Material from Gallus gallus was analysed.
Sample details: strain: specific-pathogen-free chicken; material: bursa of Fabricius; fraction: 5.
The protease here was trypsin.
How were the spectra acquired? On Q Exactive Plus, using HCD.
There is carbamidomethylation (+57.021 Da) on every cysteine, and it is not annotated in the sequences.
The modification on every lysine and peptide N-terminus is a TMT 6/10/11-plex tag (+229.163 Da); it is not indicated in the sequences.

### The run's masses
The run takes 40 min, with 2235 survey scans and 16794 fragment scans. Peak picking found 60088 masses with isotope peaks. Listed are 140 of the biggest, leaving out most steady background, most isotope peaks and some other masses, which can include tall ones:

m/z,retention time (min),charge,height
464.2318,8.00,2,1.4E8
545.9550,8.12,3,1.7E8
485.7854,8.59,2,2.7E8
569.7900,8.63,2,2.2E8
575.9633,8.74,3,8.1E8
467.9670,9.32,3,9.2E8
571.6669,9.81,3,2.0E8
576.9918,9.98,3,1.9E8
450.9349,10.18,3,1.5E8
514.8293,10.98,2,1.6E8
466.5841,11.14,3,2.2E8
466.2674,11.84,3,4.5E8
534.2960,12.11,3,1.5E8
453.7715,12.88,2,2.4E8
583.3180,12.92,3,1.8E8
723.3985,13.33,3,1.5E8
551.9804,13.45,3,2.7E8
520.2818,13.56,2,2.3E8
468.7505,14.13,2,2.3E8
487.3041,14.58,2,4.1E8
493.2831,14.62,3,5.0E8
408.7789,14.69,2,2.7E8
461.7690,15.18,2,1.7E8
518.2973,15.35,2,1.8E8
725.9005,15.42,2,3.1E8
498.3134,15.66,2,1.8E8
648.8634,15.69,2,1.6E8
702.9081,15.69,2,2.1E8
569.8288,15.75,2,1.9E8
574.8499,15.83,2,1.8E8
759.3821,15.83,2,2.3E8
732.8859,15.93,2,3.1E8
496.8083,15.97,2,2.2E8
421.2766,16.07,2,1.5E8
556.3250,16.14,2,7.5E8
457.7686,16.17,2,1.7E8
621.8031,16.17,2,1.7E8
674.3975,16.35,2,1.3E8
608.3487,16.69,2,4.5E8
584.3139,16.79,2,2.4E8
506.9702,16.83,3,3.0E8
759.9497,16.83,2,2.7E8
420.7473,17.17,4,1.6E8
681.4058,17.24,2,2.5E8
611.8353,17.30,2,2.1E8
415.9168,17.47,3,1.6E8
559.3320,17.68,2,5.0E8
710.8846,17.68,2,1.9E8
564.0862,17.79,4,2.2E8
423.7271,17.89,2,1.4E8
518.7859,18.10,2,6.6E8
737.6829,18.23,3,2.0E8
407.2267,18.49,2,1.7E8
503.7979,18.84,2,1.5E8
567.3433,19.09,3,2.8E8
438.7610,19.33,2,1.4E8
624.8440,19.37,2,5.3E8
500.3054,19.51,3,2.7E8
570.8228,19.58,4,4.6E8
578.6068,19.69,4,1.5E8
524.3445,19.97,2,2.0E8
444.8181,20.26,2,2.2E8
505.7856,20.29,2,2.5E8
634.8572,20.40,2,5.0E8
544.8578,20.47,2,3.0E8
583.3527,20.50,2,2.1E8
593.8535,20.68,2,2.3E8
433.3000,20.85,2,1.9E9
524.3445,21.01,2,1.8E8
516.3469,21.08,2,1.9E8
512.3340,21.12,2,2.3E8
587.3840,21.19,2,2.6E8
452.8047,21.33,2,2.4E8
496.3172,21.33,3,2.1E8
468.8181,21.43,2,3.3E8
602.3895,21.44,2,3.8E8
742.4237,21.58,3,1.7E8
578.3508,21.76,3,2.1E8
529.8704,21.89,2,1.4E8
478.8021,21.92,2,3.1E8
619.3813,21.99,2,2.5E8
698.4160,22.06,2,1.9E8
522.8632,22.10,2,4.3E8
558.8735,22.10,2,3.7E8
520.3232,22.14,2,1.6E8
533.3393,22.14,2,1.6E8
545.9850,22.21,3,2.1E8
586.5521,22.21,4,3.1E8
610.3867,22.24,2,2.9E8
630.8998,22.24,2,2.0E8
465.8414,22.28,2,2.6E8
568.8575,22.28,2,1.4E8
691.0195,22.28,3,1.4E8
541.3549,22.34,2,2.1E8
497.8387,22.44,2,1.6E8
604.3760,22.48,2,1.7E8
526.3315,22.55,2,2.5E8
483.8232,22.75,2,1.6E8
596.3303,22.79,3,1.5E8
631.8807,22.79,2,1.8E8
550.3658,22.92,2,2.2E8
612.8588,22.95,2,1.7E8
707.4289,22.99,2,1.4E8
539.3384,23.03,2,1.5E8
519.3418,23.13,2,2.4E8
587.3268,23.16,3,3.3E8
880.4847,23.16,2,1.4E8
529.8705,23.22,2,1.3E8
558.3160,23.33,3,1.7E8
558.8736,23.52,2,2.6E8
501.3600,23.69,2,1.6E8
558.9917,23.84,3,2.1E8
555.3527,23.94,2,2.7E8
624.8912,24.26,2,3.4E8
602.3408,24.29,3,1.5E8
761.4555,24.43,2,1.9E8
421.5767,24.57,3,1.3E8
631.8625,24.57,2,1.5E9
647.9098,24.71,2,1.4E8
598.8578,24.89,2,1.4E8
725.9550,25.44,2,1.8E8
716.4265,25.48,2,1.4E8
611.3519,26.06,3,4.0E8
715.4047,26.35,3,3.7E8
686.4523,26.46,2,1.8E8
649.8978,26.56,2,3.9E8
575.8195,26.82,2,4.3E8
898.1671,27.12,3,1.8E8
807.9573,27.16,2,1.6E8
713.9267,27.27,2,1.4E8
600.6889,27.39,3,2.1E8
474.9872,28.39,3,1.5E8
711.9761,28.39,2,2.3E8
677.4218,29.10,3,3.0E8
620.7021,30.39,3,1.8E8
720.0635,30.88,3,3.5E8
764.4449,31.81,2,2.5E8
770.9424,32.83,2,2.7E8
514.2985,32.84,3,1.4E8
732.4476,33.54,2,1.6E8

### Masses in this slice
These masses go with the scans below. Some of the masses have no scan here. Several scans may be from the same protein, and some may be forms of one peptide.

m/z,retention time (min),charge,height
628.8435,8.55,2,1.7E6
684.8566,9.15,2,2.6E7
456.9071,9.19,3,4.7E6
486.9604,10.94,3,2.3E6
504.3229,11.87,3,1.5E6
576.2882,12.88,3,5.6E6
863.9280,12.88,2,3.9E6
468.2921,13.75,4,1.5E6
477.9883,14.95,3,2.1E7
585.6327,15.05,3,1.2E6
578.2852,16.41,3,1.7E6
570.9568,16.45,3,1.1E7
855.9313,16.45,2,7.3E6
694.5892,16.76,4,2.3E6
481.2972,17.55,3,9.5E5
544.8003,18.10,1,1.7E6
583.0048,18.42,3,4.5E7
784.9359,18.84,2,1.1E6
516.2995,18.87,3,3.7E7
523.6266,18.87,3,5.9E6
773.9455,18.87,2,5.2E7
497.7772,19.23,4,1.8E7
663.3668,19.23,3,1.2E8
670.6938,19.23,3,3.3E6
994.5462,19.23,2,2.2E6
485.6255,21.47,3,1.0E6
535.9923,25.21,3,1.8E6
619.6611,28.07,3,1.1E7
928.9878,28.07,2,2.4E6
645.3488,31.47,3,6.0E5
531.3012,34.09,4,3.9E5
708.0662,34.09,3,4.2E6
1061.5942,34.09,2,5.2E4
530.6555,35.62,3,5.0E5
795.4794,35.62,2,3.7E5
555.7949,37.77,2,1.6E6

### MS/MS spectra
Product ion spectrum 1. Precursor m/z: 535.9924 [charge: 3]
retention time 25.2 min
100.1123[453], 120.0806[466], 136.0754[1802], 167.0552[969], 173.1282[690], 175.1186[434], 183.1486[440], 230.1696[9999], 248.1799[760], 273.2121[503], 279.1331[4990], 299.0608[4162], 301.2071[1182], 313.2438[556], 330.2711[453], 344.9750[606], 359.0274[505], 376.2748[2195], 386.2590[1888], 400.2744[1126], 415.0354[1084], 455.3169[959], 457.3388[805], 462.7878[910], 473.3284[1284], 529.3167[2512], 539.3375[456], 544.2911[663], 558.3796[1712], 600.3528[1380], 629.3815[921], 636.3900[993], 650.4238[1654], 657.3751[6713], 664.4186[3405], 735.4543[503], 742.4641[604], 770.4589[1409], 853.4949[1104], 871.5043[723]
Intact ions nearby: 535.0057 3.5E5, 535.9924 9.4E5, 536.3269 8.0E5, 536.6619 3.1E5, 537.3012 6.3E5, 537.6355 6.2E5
Peak assignments:
* 136.0754 = Imm-Y
* 230.1696 = intact tag
* 376.2748 = y1
* 539.3375 = y2
* 629.3815 = b4
Potential peptides:
1. VQATVPLEYK | 50%
From: Interferon alpha and beta receptor subunit 1 (IFNAR1, A0A8V0YDQ3), if the peptide is right

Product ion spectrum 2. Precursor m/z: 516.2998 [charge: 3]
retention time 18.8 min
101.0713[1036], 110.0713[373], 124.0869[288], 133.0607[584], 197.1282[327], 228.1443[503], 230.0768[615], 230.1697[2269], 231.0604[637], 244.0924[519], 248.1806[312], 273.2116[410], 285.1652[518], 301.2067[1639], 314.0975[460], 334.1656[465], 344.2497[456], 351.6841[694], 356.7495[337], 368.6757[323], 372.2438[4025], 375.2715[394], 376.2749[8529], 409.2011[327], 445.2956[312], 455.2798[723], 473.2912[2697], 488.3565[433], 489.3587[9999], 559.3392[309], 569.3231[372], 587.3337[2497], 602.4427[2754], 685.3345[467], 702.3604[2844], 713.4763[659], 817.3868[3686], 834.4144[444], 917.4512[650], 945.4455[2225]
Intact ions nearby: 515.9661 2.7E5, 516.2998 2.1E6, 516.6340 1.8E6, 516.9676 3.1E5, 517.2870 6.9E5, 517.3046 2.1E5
Peak assignments:
* 101.0713 = Imm-Q
* 230.0768 = int ND
* 230.1697 = intact tag
* 231.0604 = int DD
* 244.0924 = int DQ
* 273.2116 = a1
* 301.2067 = b1
* 344.2497 = a2
* 372.2438 = b2
* 376.2749 = y1
* 445.2956 = a3
* 455.2798 = b3-H2O
* 473.2912 = b3
* 489.3587 = y2
* 559.3392 = a4
* 569.3231 = b4-H2O
* 587.3337 = b4
* 602.4427 = y3
* 685.3345 = b5-NH3
* 702.3604 = b5
* 713.4763 = y4-NH3
* 817.3868 = b6
* 917.4512 = a7
* 945.4455 = b7
Potential peptides:
1. AATNDDQLLK | 99%
From: Talin-1 (TLN1, P54939)

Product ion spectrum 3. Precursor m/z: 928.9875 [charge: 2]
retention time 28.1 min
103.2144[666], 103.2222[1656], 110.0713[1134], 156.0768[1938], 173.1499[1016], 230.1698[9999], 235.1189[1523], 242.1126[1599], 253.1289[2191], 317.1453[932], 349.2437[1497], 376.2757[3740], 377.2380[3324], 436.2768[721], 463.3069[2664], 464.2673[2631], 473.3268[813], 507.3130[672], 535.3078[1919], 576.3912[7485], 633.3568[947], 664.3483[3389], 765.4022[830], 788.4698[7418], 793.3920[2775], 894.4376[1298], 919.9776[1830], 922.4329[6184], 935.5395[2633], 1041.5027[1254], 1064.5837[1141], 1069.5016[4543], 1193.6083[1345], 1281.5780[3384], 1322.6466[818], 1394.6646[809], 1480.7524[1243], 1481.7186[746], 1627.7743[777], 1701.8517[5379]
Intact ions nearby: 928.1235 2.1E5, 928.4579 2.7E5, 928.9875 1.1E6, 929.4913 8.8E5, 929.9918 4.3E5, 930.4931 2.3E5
Peak assignments:
* 230.1698 = intact tag
* 349.2437 = a1
* 376.2757 = y1
* 377.2380 = b1
* 436.2768 = a2
* 463.3069 = y2
* 464.2673 = b2
* 507.3130 = a3
* 535.3078 = b3
* 576.3912 = y3
* 664.3483 = b4
* 788.4698 = y5
* 793.3920 = b5
* 894.4376 = a6
* 919.9776 = parent-H2O²⁺
* 922.4329 = b6
* 935.5395 = y6
* 1041.5027 = a7
* 1064.5837 = y7
* 1069.5016 = b7
* 1281.5780 = b9
* 1394.6646 = b10
Potential peptides:
1. FSAEEEFPDLSK | 99%
From: Creatine kinase M-type (CKM, P00565)

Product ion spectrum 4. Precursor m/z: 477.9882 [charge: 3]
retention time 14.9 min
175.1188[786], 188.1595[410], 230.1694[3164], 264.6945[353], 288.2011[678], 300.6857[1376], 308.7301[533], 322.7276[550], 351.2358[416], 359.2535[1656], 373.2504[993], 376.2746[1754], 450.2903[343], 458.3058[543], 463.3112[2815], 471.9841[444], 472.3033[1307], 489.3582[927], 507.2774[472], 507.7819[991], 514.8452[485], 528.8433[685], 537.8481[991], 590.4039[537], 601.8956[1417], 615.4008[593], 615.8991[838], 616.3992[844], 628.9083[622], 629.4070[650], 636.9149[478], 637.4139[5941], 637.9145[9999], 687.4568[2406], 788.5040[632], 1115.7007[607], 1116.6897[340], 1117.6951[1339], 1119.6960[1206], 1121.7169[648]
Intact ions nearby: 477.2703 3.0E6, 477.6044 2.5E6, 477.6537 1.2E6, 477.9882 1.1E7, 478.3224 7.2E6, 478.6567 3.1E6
Peak assignments:
* 230.1694 = intact tag
* 322.7276 = b2²⁺
* 373.2504 = b3²⁺
* 376.2746 = y1
* 471.9841 = parent-H2O³⁺
* 472.3033 = b5²⁺
* 489.3582 = y2
* 528.8433 = b6²⁺
* 590.4039 = y3
* 687.4568 = y4
* 788.5040 = y5
Potential peptides:
1. GKTPTLK | 99%
From: DNA replication licensing factor MCM4 (MCM4, E1C2U4)

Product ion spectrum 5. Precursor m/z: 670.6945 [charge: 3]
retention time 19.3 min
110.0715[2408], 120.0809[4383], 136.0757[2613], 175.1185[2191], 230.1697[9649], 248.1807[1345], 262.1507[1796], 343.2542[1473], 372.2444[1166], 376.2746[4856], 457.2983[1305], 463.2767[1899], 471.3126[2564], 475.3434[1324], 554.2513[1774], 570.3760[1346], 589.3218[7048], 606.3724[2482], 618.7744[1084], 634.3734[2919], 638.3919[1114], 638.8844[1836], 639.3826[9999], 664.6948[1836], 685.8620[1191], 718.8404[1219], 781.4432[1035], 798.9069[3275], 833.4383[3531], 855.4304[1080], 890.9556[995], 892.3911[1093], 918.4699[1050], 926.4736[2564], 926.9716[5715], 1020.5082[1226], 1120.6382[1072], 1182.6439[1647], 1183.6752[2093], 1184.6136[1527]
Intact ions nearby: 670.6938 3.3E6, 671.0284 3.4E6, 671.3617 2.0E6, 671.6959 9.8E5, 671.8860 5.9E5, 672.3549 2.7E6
Peak assignments:
* 110.0715 = Imm-H
* 120.0809 = Imm-F
* 230.1697 = intact tag
* 372.2444 = b2
* 376.2746 = y1
* 475.3434 = y2
* 554.2513 = b8²⁺
* 589.3218 = y8²⁺
* 618.7744 = b9²⁺
* 664.6948 = parent-H2O³⁺
* 718.8404 = b11²⁺
* 833.4383 = b6
* 855.4304 = y13²⁺
Potential peptides:
1. AAAFQDHDETVVVK + a sodium ion in place of a proton (+21.982 Da) (site open) | 90%
From: Talin-1 (TLN1, P54939)

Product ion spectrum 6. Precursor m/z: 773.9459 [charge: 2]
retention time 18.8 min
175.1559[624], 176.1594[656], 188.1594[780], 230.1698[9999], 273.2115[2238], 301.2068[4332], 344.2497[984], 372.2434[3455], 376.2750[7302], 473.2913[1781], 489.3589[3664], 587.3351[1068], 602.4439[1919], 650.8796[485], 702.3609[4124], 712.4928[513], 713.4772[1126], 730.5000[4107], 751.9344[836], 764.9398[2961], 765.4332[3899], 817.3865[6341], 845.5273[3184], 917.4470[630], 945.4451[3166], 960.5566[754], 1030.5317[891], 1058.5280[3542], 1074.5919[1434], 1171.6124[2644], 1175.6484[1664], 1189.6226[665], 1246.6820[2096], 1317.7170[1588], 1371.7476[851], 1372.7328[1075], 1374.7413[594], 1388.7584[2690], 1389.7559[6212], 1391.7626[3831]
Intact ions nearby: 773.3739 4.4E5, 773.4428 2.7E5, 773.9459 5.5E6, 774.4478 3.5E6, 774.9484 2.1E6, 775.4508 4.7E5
Same neutral mass as scan 2, at another charge and at about the same time. The peaks in common include scan 2's b3, b4, b5, b6, b7, y1, y2 and y3.
Peak assignments:
* 230.1698 = intact tag
* 273.2115 = a1
* 301.2068 = b1
* 344.2497 = a2
* 372.2434 = b2
* 376.2750 = y1
* 473.2913 = b3
* 489.3589 = y2
* 587.3351 = b4
* 602.4439 = y3
* 702.3609 = b5
* 712.4928 = y4-H2O
* 713.4772 = y4-NH3
* 730.5000 = y4
* 764.9398 = parent-H2O²⁺
* 765.4332 = parent-NH3²⁺
* 817.3865 = b6
* 845.5273 = y5
* 917.4470 = a7
* 945.4451 = b7
* 960.5566 = y6
* 1030.5317 = a8
* 1058.5280 = b8
* 1074.5919 = y7
* 1171.6124 = b9
* 1175.6484 = y8
* 1246.6820 = y9
Potential peptides:
1. AATNDDQLLK | 99%
From: Talin-1 (TLN1, P54939)

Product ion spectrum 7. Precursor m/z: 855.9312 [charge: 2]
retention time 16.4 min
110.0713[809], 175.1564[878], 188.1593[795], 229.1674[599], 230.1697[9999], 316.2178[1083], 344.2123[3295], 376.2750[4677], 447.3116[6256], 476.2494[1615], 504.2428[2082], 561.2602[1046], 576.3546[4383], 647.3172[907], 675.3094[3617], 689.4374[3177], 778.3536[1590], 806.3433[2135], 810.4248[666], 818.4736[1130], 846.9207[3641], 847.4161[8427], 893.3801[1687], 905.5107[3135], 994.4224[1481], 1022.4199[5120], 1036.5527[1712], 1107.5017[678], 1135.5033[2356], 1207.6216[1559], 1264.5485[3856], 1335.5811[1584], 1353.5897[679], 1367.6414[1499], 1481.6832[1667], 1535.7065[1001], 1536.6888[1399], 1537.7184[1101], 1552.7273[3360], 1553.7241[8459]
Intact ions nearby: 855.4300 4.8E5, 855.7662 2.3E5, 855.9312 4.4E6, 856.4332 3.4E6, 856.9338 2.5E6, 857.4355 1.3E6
Peak assignments:
* 230.1697 = intact tag
* 316.2178 = a1
* 344.2123 = b1
* 376.2750 = y1
* 447.3116 = y2
* 476.2494 = a2
* 504.2428 = b2
* 561.2602 = b3
* 576.3546 = y3
* 675.3094 = b4
* 689.4374 = y4
* 778.3536 = a5
* 806.3433 = b5
* 818.4736 = y5
* 846.9207 = parent-H2O²⁺
* 847.4161 = parent-NH3²⁺
* 893.3801 = b6
* 905.5107 = y6
* 994.4224 = a7
* 1022.4199 = b7
* 1036.5527 = y7
* 1107.5017 = a8
* 1135.5033 = b8
* 1207.6216 = y9
* 1264.5485 = b9
* 1335.5811 = b10
* 1367.6414 = y10
Potential peptides:
1. NCGNMSEIEAK | 99%
From: Talin-1 (TLN1, P54939)

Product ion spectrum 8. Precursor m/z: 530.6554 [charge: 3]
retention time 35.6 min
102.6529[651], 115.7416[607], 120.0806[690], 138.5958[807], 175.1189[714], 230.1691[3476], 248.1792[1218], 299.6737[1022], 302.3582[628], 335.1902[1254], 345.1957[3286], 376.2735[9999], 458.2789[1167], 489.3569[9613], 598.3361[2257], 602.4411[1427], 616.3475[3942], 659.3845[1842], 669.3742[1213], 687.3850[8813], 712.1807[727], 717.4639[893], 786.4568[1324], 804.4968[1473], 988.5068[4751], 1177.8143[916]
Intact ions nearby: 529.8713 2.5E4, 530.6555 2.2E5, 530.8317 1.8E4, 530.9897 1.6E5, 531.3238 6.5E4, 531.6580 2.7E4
Peak assignments:
* 230.1691 = intact tag
* 345.1957 = b1
* 376.2735 = y1
* 458.2789 = b2
* 489.3569 = y2
* 598.3361 = b4-H2O
* 602.4411 = y3
* 616.3475 = b4
* 659.3845 = a5
* 669.3742 = b5-H2O
* 687.3850 = b5
* 717.4639 = y4
* 786.4568 = b6
* 804.4968 = y5
* 988.5068 = b8
Potential peptides:
1. N[Deamidated]LASAVSDLLK | 99%
From: Talin-1 (TLN1, P54939)

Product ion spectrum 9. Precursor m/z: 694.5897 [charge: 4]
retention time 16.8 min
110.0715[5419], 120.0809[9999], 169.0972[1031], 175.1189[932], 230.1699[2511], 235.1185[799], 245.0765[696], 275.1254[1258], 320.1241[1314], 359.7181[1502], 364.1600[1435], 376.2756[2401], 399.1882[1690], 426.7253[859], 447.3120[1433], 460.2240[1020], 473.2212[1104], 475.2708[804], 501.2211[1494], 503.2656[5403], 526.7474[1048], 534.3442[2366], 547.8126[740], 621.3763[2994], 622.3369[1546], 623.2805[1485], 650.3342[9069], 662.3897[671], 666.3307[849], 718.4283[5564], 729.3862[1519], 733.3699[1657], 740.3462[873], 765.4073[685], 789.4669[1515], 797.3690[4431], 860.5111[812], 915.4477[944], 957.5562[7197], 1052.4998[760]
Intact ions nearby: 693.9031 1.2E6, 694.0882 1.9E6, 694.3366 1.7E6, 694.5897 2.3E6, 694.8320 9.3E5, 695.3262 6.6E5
Peak assignments:
* 110.0715 = Imm-H
* 120.0809 = Imm-F
* 169.0972 = int AP
* 230.1699 = intact tag
* 235.1185 = int HP
* 245.0765 = int DE
* 275.1254 = int HH
* 320.1241 = int FGD
* 359.7181 = y5²⁺
* 364.1600 = int PEH
* 376.2756 = y1
* 447.3120 = y2
* 475.2708 = a3
* 501.2211 = int PEHH
* 503.2656 = b3
* 534.3442 = y3
* 547.8126 = y9²⁺
* 621.3763 = y4
* 622.3369 = a4
* 650.3342 = b4
* 718.4283 = y5
* 729.3862 = y12²⁺
* 733.3699 = b5-CH4SO
* 789.4669 = y6
* 797.3690 = b5
* 860.5111 = y7
* 915.4477 = y16²⁺
* 957.5562 = y8
Potential peptides:
1. GSEFM[Oxidation]FGDEAPEHHPAAPSSAK selected as M+2 | 99%
From: RRP12-like protein (RRP12, Q5ZKD5)

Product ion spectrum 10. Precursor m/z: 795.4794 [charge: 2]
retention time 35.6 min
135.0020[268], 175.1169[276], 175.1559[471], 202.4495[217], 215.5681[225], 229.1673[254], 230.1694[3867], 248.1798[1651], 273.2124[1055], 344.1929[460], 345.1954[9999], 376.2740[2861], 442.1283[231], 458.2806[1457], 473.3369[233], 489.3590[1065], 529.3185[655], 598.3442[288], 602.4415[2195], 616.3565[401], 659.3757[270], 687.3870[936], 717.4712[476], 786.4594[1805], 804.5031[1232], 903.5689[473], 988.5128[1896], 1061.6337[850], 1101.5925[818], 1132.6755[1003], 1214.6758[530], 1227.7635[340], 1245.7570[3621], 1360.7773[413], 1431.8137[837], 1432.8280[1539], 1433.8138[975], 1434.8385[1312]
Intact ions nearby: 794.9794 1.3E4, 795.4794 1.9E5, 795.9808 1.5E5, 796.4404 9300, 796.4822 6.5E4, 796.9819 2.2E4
Same neutral mass as scan 8, in a different charge state and at about the same time. Shared peaks include that scan's b5, b6, b8, y1, y2, y3, y4 and y5.
Peak assignments:
* 230.1694 = intact tag
* 345.1954 = b1
* 376.2740 = y1
* 458.2806 = b2
* 489.3590 = y2
* 529.3185 = b3
* 598.3442 = b4-H2O
* 602.4415 = y3
* 616.3565 = b4
* 687.3870 = b5
* 717.4712 = y4
* 786.4594 = b6
* 804.5031 = y5
* 903.5689 = y6
* 988.5128 = b8
* 1061.6337 = y8
* 1101.5925 = b9
* 1132.6755 = y9
* 1214.6758 = b10
* 1227.7635 = y10-H2O
* 1245.7570 = y10
Potential peptides:
1. N[Deamidated]LASAVSDLLK | 99%
From: Talin-1 (TLN1, P54939)

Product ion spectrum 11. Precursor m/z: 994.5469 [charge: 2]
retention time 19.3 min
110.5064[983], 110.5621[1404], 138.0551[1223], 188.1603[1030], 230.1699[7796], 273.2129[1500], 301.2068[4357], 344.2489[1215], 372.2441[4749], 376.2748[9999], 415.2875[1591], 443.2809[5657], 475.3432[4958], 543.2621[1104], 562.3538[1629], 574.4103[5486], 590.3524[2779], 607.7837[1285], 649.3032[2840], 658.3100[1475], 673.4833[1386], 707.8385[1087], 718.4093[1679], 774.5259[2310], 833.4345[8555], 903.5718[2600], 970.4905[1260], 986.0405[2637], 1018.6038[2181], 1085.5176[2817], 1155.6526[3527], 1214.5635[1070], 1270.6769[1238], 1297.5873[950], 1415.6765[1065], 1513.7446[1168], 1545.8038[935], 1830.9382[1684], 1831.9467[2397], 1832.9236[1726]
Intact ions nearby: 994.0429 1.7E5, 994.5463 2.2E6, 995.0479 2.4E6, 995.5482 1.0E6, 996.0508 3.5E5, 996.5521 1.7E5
Against scan 5, this peptide measures about 21.98 Da lighter. Recurring here: scan 5's b2, b6, y1 and y2. Shifted by that mass, divided by the ion's charge: that scan's b8²⁺ to 543.2621, b9²⁺ to 607.7837, b11²⁺ to 707.8385.
Peak assignments:
* 230.1699 = intact tag
* 273.2129 = a1
* 301.2068 = b1
* 344.2489 = a2
* 372.2441 = b2
* 376.2748 = y1
* 415.2875 = a3
* 443.2809 = b3
* 475.3432 = y2
* 543.2621 = b8²⁺
* 562.3538 = a4
* 574.4103 = y3
* 590.3524 = b4
* 607.7837 = b9²⁺
* 649.3032 = b10-H2O²⁺
* 658.3100 = b10²⁺
* 673.4833 = y4
* 707.8385 = b11²⁺
* 718.4093 = b5
* 774.5259 = y5
* 833.4345 = b6
* 903.5718 = y6
* 970.4905 = b7
* 986.0405 = parent-NH3²⁺
* 1018.6038 = y7
* 1085.5176 = b8
* 1155.6526 = y8
* 1214.5635 = b9
* 1270.6769 = y9
* 1297.5873 = b10-H2O
* 1513.7446 = b12
* 1545.8038 = y11
Potential peptides:
1. AAAFQDHDETVVVK | 99%
From: Talin-1 (TLN1, P54939)

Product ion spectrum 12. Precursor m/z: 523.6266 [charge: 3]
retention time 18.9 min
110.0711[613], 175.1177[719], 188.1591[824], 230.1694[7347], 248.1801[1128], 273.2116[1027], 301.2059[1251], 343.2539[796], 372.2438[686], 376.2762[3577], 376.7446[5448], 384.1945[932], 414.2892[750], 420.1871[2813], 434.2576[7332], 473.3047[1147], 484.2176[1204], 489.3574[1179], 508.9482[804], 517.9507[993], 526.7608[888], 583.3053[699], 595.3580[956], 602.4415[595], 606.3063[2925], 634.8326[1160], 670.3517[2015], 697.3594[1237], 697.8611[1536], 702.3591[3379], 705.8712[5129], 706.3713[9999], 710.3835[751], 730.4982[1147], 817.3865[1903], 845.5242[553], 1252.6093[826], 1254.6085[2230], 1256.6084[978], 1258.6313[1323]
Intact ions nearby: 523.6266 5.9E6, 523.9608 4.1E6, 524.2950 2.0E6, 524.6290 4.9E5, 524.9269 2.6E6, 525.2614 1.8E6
Relative to scan 2, the neutral mass is about 21.98 Da heavier. Shared peaks include that scan's b1, b2, b5, y1, y2 and y3.
Peak assignments:
* 230.1694 = intact tag
* 273.2116 = a1
* 301.2059 = b1
* 372.2438 = b2
* 376.2762 = y1
* 434.2576 = y5²⁺
* 489.3574 = y2
* 517.9507 = parent-NH3³⁺
* 602.4415 = y3
* 634.8326 = y9²⁺
* 702.3591 = b5
* 730.4982 = y4
Potential peptides:
1. AATNDDQLLK plus a sodium ion in place of a proton (+21.982 Da), site not determined | 90%
From: Talin-1 (TLN1, P54939)

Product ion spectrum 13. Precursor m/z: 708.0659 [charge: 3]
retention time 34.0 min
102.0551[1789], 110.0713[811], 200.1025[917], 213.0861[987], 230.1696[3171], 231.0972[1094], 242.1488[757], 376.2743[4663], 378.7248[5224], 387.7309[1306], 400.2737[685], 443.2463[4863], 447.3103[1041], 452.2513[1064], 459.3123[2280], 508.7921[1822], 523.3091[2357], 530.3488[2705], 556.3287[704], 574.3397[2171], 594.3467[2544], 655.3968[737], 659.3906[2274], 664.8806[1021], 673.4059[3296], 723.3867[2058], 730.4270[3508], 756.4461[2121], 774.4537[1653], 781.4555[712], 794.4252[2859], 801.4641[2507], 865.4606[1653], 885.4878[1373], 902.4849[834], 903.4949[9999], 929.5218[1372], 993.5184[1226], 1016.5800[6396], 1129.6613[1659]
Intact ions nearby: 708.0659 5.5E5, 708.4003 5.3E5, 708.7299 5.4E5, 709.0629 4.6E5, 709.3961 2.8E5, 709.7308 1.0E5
Peak assignments:
* 102.0551 = Imm-E
* 200.1025 = int QA
* 213.0861 = int TE-H2O
* 230.1696 = intact tag
* 231.0972 = int TE
* 242.1488 = int IQ
* 376.2743 = y1
* 400.2737 = b2
* 443.2463 = int VTEL
* 459.3123 = a3
* 523.3091 = y2
* 530.3488 = y3-CH4SO
* 556.3287 = b4-H2O
* 574.3397 = b4
* 594.3467 = y3
* 655.3968 = b5-H2O
* 659.3906 = y4-CH4SO
* 673.4059 = b5
* 723.3867 = y4
* 730.4270 = y5-CH4SO
* 756.4461 = b6-H2O
* 774.4537 = b6
* 794.4252 = y5
* 801.4641 = y6-CH4SO
* 865.4606 = y6
* 885.4878 = b7-H2O
* 903.4949 = b7
* 929.5218 = y7-CH4SO
* 993.5184 = y7
* 1016.5800 = b8
* 1129.6613 = b9
Potential peptides:
1. VASSVTELIQAAEAM[Oxidation]K | 99%
From: Talin-1 (TLN1, P54939)

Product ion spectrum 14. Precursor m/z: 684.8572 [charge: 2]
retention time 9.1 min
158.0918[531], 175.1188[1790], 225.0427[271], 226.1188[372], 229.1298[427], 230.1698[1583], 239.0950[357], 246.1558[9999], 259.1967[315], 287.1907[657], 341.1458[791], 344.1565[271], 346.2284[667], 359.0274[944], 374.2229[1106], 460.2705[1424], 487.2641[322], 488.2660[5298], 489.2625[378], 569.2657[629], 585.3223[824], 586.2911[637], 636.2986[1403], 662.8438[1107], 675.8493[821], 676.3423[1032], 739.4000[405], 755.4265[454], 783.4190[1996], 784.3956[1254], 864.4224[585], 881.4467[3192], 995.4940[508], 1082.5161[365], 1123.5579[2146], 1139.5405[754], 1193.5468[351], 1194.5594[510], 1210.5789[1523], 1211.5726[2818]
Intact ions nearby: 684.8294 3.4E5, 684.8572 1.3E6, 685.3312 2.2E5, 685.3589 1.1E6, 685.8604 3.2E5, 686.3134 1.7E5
Peak assignments:
* 158.0918 = y1-NH3
* 175.1188 = y1
* 226.1188 = int PQ
* 229.1298 = y2-NH3
* 230.1698 = intact tag
* 246.1558 = y2
* 259.1967 = a1
* 287.1907 = b1
* 341.1458 = int PQD
* 344.1565 = y3-NH3
* 346.2284 = a2
* 374.2229 = b2
* 460.2705 = a3
* 488.2660 = b3
* 569.2657 = y5-NH3
* 585.3223 = b4
* 586.2911 = y5
* 636.2986 = int PPTPQD
* 675.8493 = parent-H2O²⁺
* 676.3423 = parent-NH3²⁺
* 755.4265 = a6
* 783.4190 = b6
* 784.3956 = y7
* 864.4224 = y8-NH3
* 881.4467 = y8
* 995.4940 = y9
* 1082.5161 = y10
* 1123.5579 = b9
Potential peptides:
1. GSNPPTPQDAR | 99%
From: DNA replication licensing factor MCM4 (MCM4, E1C2U4)

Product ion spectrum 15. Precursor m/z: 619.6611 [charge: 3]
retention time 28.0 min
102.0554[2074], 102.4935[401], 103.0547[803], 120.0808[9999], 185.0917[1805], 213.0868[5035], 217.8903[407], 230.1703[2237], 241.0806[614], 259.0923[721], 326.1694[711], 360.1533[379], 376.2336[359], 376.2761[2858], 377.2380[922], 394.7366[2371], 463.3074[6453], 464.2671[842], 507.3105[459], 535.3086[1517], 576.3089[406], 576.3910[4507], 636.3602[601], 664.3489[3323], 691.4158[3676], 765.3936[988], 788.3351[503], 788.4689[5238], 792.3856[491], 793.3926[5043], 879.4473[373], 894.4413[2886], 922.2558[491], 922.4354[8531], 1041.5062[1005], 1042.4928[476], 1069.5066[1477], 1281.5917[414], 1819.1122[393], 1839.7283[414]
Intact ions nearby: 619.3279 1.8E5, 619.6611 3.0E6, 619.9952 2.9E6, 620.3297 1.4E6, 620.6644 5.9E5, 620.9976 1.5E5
The same neutral mass as scan 3, in a different charge state and at about the same time. The peaks in common include that scan's b5, b6, b7, b9, y1, y2, y3 and y5.
Peak assignments:
* 102.0554 = Imm-E
* 120.0808 = Imm-F
* 185.0917 = int PD-CO
* 213.0868 = int PD
* 230.1703 = intact tag
* 241.0806 = int EE-H2O
* 259.0923 = int EE
* 326.1694 = int PDL
* 360.1533 = int FPD
* 376.2761 = y1
* 377.2380 = b1
* 394.7366 = y5²⁺
* 463.3074 = y2
* 464.2671 = b2
* 507.3105 = a3
* 535.3086 = b3
* 576.3910 = y3
* 664.3489 = b4
* 691.4158 = y4
* 765.3936 = a5
* 788.4689 = y5
* 793.3926 = b5
* 894.4413 = a6
* 922.4354 = b6
* 1041.5062 = a7
* 1069.5066 = b7
* 1281.5917 = b9
Potential peptides:
1. FSAEEEFPDLSK | 99%
From: Creatine kinase M-type (CKM, P00565)

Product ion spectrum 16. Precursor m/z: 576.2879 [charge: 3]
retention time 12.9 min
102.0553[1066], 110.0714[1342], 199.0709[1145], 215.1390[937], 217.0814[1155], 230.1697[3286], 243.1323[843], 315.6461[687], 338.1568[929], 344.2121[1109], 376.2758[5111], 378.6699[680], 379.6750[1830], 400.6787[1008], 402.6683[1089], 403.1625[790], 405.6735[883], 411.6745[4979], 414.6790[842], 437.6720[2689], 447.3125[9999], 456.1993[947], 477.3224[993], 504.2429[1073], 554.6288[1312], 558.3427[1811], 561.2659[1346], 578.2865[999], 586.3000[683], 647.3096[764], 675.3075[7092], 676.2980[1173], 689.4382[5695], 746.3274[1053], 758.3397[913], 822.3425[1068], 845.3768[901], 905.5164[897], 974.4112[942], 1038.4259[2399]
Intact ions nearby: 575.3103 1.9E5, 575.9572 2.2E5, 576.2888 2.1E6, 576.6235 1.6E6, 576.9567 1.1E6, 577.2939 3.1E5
Relative to scan 7, this peptide measures about 15.99 Da heavier. Recurring here: that scan's b1, b2, b3, b4, y1, y2, y4 and y6. Shifted by that mass: that scan's b5 to 822.3425, b7 to 1038.4259.
Peak assignments:
* 102.0553 = Imm-E
* 199.0709 = int SE-H2O
* 215.1390 = int EI-CO
* 217.0814 = int SE
* 230.1697 = intact tag
* 243.1323 = int EI
* 344.2121 = b1
* 376.2758 = y1
* 447.3125 = y2
* 504.2429 = b2
* 558.3427 = y3-H2O
* 561.2659 = b3
* 647.3096 = a4
* 675.3075 = b4
* 689.4382 = y4
* 758.3397 = b5-CH4SO
* 822.3425 = b5
* 845.3768 = b6-CH4SO
* 905.5164 = y6
* 1038.4259 = b7
Potential peptides:
1. NCGNM[Oxidation]SEIEAK | 99%
From: Talin-1 (TLN1, P54939)

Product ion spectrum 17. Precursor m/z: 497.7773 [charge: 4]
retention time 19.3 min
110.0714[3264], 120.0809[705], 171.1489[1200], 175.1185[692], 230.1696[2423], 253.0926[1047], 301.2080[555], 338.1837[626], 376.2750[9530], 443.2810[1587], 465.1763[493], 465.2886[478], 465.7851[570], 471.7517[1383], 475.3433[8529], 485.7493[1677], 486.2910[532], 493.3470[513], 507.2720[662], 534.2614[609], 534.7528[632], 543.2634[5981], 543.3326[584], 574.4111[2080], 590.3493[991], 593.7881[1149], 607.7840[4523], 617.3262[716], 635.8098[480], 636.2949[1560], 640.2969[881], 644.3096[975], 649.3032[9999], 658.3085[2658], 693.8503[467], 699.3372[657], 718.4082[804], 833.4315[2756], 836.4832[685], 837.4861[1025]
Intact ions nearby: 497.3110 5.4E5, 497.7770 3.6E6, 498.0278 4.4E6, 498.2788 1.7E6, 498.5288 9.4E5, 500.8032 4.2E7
The same neutral mass as scan 11, in a different charge state and at about the same time. Recurring here: that scan's b5, b6, b8²⁺, b9²⁺, b10²⁺, y1, y2 and y3.
Peak assignments:
* 110.0714 = Imm-H
* 120.0809 = Imm-F
* 230.1696 = intact tag
* 253.0926 = int DH
* 301.2080 = b1
* 376.2750 = y1
* 443.2810 = b3
* 475.3433 = y2
* 485.7493 = b7²⁺
* 534.2614 = b8-H2O²⁺
* 534.7528 = b8-NH3²⁺
* 543.2634 = b8²⁺
* 574.4111 = y3
* 590.3493 = b4
* 607.7840 = b9²⁺
* 649.3032 = b10-H2O²⁺
* 658.3085 = b10²⁺
* 718.4082 = b5
* 833.4315 = b6
Potential peptides:
1. AAAFQDHDETVVVK | 99%
From: Talin-1 (TLN1, P54939)

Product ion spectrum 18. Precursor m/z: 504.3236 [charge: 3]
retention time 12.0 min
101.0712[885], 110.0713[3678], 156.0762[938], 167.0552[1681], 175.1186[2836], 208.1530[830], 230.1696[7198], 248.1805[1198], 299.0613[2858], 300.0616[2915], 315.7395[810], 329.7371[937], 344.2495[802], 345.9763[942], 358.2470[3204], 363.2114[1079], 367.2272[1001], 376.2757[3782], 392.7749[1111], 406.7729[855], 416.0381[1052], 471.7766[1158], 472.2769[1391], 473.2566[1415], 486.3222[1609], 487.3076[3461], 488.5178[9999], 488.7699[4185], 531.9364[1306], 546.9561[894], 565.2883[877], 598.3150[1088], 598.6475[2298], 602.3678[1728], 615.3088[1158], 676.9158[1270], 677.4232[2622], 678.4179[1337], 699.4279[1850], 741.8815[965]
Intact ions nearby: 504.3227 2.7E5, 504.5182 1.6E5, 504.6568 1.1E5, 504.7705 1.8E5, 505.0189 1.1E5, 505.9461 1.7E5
Peak assignments:
* 230.1696 = intact tag
* 329.7371 = b2²⁺
* 358.2470 = b3²⁺
* 376.2757 = y1
* 406.7729 = b4²⁺
* 487.3076 = y2-H2O
* 602.3678 = y3
* 699.4279 = y4
Potential peptides:
1. KAGPPPEK | 99%
From: Heterogeneous nuclear ribonucleoprotein U like 1 (HNRNPUL1, A0A8V0Y631)

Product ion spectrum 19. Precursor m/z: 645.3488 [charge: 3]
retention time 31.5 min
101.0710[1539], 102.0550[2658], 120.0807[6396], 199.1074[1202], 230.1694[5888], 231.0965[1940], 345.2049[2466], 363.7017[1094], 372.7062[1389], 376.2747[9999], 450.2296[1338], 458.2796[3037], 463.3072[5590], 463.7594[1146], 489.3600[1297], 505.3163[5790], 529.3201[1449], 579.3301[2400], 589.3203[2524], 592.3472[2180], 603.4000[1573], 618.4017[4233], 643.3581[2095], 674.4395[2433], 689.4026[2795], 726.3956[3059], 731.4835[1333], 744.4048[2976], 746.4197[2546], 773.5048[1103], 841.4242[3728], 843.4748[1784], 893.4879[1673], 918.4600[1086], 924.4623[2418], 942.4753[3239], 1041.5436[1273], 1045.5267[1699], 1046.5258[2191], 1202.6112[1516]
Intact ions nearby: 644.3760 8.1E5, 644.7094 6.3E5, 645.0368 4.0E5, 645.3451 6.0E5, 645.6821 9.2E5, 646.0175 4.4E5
Peak assignments:
* 102.0550 = Imm-E
* 120.0807 = Imm-F
* 230.1694 = intact tag
* 345.2049 = y4²⁺
* 376.2747 = y1
* 463.3072 = y2
* 579.3301 = b3
* 592.3472 = y3
* 689.4026 = y4
* 726.3956 = b4
* 746.4197 = y5
* 841.4242 = b5
* 893.4879 = y6
* 924.4623 = b6-H2O
* 942.4753 = b6
* 1041.5436 = b7
Potential peptides:
1. TFTFDTVFGPESK | 99%
From: Kinesin-like protein (KIF3A, A0A8V0YVT3)

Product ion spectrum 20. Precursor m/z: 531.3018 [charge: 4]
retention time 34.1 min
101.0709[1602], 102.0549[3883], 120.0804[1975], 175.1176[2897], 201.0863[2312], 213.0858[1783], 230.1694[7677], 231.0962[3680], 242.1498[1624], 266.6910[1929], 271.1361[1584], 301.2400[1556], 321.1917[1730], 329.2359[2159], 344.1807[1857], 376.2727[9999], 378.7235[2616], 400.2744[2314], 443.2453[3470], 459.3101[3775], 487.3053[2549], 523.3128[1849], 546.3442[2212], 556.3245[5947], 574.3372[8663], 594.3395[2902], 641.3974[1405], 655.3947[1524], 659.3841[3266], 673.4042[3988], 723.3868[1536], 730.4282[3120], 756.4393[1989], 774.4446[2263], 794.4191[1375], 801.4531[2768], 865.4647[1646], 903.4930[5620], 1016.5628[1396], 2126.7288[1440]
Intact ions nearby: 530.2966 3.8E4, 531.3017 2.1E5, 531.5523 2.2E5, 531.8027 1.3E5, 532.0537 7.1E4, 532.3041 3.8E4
The same neutral mass as scan 13, at another charge and at about the same time. Shared peaks include scan 13's b7, b8, y1, y2, y3, y4, y5 and y6.
Peak assignments:
* 101.0709 = Imm-Q
* 102.0549 = Imm-E
* 201.0863 = int AE
* 213.0858 = int TE-H2O
* 230.1694 = intact tag
* 231.0962 = int TE
* 242.1498 = int IQ
* 271.1361 = int QAA
* 301.2400 = a1
* 329.2359 = b1
* 344.1807 = int TEL
* 376.2727 = y1
* 400.2744 = b2
* 443.2453 = int VTEL
* 459.3101 = a3
* 487.3053 = b3
* 523.3128 = y2
* 546.3442 = a4
* 556.3245 = b4-H2O
* 574.3372 = b4
* 594.3395 = y3
* 655.3947 = b5-H2O
* 659.3841 = y4-CH4SO
* 673.4042 = b5
* 723.3868 = y4
* 730.4282 = y5-CH4SO
* 756.4393 = b6-H2O
* 774.4446 = b6
* 794.4191 = y5
* 865.4647 = y6
* 903.4930 = b7
* 1016.5628 = b8
Potential peptides:
1. VASSVTELIQAAEAM[Oxidation]K | 99%
From: Talin-1 (TLN1, P54939)

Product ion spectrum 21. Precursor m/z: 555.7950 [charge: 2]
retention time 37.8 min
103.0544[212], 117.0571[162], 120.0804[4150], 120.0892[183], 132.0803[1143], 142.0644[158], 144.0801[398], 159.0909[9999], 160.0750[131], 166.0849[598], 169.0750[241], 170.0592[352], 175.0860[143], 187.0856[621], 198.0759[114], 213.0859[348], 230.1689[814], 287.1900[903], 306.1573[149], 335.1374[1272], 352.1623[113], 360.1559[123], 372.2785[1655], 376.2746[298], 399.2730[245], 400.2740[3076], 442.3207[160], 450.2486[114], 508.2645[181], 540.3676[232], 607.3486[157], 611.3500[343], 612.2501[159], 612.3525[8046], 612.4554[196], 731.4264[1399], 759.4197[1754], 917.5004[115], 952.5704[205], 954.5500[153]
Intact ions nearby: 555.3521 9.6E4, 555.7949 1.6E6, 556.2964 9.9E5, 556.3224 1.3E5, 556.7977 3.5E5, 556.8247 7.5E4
Peak assignments: nothing assigned
Potential peptides: unidentified

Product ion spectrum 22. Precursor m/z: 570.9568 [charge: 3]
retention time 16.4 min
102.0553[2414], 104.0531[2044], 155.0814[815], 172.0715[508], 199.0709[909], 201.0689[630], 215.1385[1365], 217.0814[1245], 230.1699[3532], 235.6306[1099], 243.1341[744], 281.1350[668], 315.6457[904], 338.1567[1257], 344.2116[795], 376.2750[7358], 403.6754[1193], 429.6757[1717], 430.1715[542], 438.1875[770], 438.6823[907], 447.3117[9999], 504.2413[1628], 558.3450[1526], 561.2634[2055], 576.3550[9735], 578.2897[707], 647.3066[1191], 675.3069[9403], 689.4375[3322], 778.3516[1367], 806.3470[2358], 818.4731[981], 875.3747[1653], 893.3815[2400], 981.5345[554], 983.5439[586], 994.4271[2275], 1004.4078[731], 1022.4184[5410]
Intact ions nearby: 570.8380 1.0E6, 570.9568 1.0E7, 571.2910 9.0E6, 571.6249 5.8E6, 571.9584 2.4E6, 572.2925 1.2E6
Same neutral mass as scan 7, at another charge and at about the same time. The peaks in common include that scan's b5, b6, b7, y1, y2, y3, y4 and y5.
Peak assignments:
* 102.0553 = Imm-E
* 104.0531 = Imm-M
* 172.0715 = int GN
* 199.0709 = int SE-H2O
* 215.1385 = int EI-CO
* 217.0814 = int SE
* 230.1699 = intact tag
* 243.1341 = int EI
* 344.2116 = b1
* 376.2750 = y1
* 447.3117 = y2
* 504.2413 = b2
* 558.3450 = y3-H2O
* 561.2634 = b3
* 576.3550 = y3
* 647.3066 = a4
* 675.3069 = b4
* 689.4375 = y4
* 778.3516 = a5
* 806.3470 = b5
* 818.4731 = y5
* 875.3747 = b6-H2O
* 893.3815 = b6
* 994.4271 = a7
* 1004.4078 = b7-H2O
* 1022.4184 = b7
Potential peptides:
1. NCGNMSEIEAK | 99%
From: Talin-1 (TLN1, P54939)

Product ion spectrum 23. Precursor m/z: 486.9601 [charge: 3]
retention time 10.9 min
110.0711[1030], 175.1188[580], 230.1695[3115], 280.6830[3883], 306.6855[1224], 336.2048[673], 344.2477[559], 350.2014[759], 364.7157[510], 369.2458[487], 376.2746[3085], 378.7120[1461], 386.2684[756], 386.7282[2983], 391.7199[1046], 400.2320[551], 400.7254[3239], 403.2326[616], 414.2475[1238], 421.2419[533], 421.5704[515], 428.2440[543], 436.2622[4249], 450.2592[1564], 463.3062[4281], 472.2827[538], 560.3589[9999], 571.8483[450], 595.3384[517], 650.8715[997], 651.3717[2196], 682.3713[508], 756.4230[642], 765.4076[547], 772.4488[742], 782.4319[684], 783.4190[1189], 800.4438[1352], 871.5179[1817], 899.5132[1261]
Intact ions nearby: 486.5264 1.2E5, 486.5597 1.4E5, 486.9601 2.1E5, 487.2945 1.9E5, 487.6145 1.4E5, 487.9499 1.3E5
Peak assignments:
* 230.1695 = intact tag
* 280.6830 = y3²⁺
* 306.6855 = b3²⁺
* 350.2014 = b4²⁺
* 376.2746 = y1
* 386.2684 = b1
* 391.7199 = b5-H2O²⁺
* 400.7254 = b5²⁺
* 450.2592 = b6²⁺
* 463.3062 = y2
* 560.3589 = y3
* 595.3384 = b3-NH3
* 682.3713 = b4-NH3
* 772.4488 = a5
* 782.4319 = b5-H2O
* 783.4190 = b5-NH3
* 800.4438 = b5
* 871.5179 = a6
* 899.5132 = b6
Potential peptides:
1. RPESTVPSK | 99%
From: Intracellular hyaluronan-binding protein 4 (HABP4, Q9I9R0)

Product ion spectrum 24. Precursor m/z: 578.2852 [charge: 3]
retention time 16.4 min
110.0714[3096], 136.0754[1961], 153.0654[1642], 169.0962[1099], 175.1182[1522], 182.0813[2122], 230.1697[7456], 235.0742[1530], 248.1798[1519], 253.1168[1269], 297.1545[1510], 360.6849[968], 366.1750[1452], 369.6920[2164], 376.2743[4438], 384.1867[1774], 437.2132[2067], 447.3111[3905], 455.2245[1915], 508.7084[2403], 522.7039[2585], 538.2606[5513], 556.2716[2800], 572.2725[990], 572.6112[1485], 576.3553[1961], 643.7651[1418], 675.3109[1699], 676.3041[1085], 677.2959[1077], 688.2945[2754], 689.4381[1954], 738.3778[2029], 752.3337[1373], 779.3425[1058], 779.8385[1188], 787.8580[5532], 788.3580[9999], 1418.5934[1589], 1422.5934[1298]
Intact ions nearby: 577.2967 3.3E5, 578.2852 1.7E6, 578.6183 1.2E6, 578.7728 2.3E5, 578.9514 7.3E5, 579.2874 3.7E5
Against scan 22, the neutral mass is about 21.99 Da heavier. Shared peaks include scan 22's b4, y1, y2, y3 and y4.
Peak assignments:
* 230.1697 = intact tag
* 376.2743 = y1
* 447.3111 = y2
* 572.2725 = parent-H2O³⁺
* 572.6112 = parent-NH3³⁺
* 576.3553 = y3
* 675.3109 = b4
* 689.4381 = y4
Potential peptides:
1. NCGNMSEIEAK + a sodium ion in place of a proton (+21.982 Da) (site open) | 90%
From: Talin-1 (TLN1, P54939)

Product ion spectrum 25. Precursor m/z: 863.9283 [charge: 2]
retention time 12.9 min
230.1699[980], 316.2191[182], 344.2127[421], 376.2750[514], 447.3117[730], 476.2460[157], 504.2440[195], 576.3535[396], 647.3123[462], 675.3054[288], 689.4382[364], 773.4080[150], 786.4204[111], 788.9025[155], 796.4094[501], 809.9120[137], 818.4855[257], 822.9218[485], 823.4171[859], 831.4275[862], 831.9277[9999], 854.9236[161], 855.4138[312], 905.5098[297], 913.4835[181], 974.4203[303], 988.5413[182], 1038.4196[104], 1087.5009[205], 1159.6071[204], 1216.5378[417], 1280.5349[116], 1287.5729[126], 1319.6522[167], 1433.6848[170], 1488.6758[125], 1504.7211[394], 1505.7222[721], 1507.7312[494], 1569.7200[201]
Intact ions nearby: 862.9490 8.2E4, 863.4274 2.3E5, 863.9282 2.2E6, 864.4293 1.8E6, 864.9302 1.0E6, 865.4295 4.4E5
Same neutral mass as scan 16, at another charge and at about the same time. Recurring here: that scan's b1, b2, b4, b7, y1, y2, y4 and y6.
Peak assignments:
* 230.1699 = intact tag
* 316.2191 = a1
* 344.2127 = b1
* 376.2750 = y1
* 447.3117 = y2
* 476.2460 = a2
* 504.2440 = b2
* 576.3535 = y3
* 647.3123 = a4
* 675.3054 = b4
* 689.4382 = y4
* 818.4855 = y5
* 831.9277 = parent-CH4SO²⁺
* 854.9236 = parent-H2O²⁺
* 855.4138 = parent-NH3²⁺
* 905.5098 = y6
* 974.4203 = b7-CH4SO
* 1038.4196 = b7
* 1087.5009 = b8-CH4SO
* 1159.6071 = y9-CH4SO
* 1216.5378 = b9-CH4SO
* 1280.5349 = b9
* 1287.5729 = b10-CH4SO
* 1319.6522 = y10-CH4SO
Potential peptides:
1. NCGNM[Oxidation]SEIEAK | 99%
From: Talin-1 (TLN1, P54939)

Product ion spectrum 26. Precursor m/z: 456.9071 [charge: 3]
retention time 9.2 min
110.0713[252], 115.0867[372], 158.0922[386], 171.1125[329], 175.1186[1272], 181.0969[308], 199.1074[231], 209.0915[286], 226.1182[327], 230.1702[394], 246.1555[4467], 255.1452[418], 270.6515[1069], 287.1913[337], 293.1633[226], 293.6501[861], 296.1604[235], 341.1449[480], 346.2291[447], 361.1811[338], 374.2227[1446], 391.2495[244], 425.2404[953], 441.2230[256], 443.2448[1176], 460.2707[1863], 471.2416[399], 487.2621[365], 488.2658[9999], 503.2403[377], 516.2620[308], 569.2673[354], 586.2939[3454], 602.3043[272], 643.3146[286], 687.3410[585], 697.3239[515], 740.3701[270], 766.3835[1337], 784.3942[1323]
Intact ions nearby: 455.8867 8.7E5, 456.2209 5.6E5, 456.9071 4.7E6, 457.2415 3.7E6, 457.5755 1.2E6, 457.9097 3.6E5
Same neutral mass as scan 14, at another charge and at about the same time. The peaks in common include scan 14's b1, b2, b3, y1, y2, y5 and y7.
Peak assignments:
* 158.0922 = y1-NH3
* 171.1125 = int PT-CO
* 175.1186 = y1
* 181.0969 = y3²⁺
* 199.1074 = int PT
* 226.1182 = int PQ
* 230.1702 = intact tag
* 246.1555 = y2
* 287.1913 = b1
* 293.6501 = y5²⁺
* 296.1604 = int PPT
* 341.1449 = int PQD
* 346.2291 = a2
* 361.1811 = y3
* 374.2227 = b2
* 441.2230 = y8²⁺
* 460.2707 = a3
* 471.2416 = b3-NH3
* 488.2658 = b3
* 569.2673 = y5-NH3
* 586.2939 = y5
* 687.3410 = y6
* 784.3942 = y7
Potential peptides:
1. GSNPPTPQDAR | 99%
From: DNA replication licensing factor MCM4 (MCM4, E1C2U4)

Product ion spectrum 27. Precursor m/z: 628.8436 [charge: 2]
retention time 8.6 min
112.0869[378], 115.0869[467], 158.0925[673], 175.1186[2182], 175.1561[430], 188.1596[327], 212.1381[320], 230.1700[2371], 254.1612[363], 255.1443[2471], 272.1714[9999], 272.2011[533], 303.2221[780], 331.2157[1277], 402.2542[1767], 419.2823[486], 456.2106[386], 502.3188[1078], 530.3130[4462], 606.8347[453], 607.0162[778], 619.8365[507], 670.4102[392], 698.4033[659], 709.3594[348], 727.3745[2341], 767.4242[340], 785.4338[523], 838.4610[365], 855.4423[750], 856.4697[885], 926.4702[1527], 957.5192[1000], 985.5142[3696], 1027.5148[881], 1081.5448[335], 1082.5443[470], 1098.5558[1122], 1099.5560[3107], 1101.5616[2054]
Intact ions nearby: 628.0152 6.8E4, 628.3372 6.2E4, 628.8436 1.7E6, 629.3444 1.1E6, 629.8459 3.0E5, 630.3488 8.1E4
Peak assignments:
* 112.0869 = Imm-R-NH3
* 158.0925 = y1-NH3
* 175.1186 = y1
* 230.1700 = intact tag
* 254.1612 = y2-H2O
* 255.1443 = y2-NH3
* 272.1714 = y2
* 303.2221 = a1
* 331.2157 = b1
* 402.2542 = b2
* 456.2106 = int PASAE
* 502.3188 = a3
* 530.3130 = b3
* 619.8365 = parent-H2O²⁺
* 670.4102 = a5
* 698.4033 = b5
* 709.3594 = y7-H2O
* 727.3745 = y7
* 767.4242 = b6-H2O
* 785.4338 = b6
* 838.4610 = b7-H2O
* 856.4697 = b7
* 926.4702 = y9
* 957.5192 = a8
* 985.5142 = b8
Potential peptides:
1. TAQPASAEPR | 99%
From: Talin-1 (TLN1, P54939)

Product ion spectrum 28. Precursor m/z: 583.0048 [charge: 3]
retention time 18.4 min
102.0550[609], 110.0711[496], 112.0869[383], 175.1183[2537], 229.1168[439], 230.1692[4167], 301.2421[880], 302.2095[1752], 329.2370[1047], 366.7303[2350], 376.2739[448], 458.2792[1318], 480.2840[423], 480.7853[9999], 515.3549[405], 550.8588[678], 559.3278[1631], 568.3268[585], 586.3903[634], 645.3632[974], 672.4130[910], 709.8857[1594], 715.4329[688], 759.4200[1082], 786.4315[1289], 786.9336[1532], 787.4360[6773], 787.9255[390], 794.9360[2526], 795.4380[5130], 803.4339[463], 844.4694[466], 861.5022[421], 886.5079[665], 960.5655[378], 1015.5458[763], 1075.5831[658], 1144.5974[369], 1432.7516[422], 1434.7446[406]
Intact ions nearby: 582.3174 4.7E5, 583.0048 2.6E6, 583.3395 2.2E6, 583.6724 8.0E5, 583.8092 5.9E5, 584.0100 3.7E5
Peak assignments:
* 102.0550 = Imm-E
* 112.0869 = Imm-R-NH3
* 175.1183 = y1
* 229.1168 = int ID
* 230.1692 = intact tag
* 301.2421 = a1
* 302.2095 = y3²⁺
* 329.2370 = b1
* 366.7303 = y4²⁺
* 458.2792 = b2
* 480.7853 = y6²⁺
* 559.3278 = b3
* 586.3903 = y3-NH3
* 645.3632 = y9²⁺
* 672.4130 = b4
* 709.8857 = y10²⁺
* 715.4329 = y4-NH3
* 787.4360 = b5
* 844.4694 = y5-NH3
* 861.5022 = y5
* 886.5079 = b6
* 960.5655 = y6
* 1015.5458 = b7
* 1075.5831 = y7
* 1144.5974 = b8
Potential peptides:
1. VETIDVEEAKR | 99%
From: DNA replication licensing factor MCM4 (MCM4, E1C2U4)

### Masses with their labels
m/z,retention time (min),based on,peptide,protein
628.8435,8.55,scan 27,TAQPASAEPR,TLN1
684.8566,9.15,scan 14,GSNPPTPQDAR,MCM4
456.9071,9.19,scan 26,GSNPPTPQDAR,MCM4
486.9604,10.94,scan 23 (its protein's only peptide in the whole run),RPESTVPSK,HABP4 (rests on one peptide)
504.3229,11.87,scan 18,KAGPPPEK,HNRNPUL1
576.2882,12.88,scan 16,NCGNM[Oxidation]SEIEAK,TLN1
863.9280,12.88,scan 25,NCGNM[Oxidation]SEIEAK,TLN1
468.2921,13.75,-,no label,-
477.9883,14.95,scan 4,GKTPTLK,MCM4
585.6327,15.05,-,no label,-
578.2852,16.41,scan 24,"NCGNMSEIEAK, carrying a sodium ion in place of a proton (+21.982 Da) at an undetermined site",TLN1
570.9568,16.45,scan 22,NCGNMSEIEAK,TLN1
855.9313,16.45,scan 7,NCGNMSEIEAK,TLN1
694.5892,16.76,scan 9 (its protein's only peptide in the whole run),GSEFM[Oxidation]FGDEAPEHHPAAPSSAK selected as M+2,RRP12 (rests on one peptide)
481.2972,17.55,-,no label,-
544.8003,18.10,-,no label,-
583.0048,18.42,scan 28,VETIDVEEAKR,MCM4
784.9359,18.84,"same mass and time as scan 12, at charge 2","AATNDDQLLK and a sodium ion in place of a proton (+21.982 Da), position not fixed by the fragments",TLN1
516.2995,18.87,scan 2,AATNDDQLLK,TLN1
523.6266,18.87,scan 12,AATNDDQLLK + a sodium ion in place of a proton (+21.982 Da) (site open),TLN1
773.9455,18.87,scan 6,AATNDDQLLK,TLN1
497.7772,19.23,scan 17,AAAFQDHDETVVVK,TLN1
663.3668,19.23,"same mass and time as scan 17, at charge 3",AAAFQDHDETVVVK,TLN1
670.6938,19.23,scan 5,AAAFQDHDETVVVK with a sodium ion in place of a proton (+21.982 Da) (unlocalised),TLN1
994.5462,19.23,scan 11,AAAFQDHDETVVVK,TLN1
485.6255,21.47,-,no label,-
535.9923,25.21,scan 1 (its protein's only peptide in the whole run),VQATVPLEYK (only a guess),"IFNAR1, if the peptide is right (rests on one peptide)"
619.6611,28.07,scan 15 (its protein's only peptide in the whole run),FSAEEEFPDLSK,CKM (rests on one peptide)
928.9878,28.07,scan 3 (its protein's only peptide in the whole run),FSAEEEFPDLSK,CKM (rests on one peptide)
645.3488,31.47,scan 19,TFTFDTVFGPESK,KIF3A
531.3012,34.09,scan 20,VASSVTELIQAAEAM[Oxidation]K,TLN1
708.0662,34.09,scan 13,VASSVTELIQAAEAM[Oxidation]K,TLN1
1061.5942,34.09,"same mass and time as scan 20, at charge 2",VASSVTELIQAAEAM[Oxidation]K,TLN1
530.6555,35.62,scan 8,N[Deamidated]LASAVSDLLK,TLN1
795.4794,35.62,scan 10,N[Deamidated]LASAVSDLLK,TLN1
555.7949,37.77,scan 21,no label,-

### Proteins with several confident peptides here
- Scans 2, 5, 6, 7, 8, 10, 11, 12, 13, 16, 17, 20, 22, 24, 25 and 27: 6 peptides of Talin-1 (TLN1, P54939). These scans cover residues 285-295, 614-634, 756-765, 2275-2290 and 2476-2489 of its 2541 residues.
- Scans 4, 14, 26 and 28: 3 peptides of DNA replication licensing factor MCM4 (MCM4, E1C2U4). These scans cover residues 18-28, 749-759 and 809-815 of its 859 residues.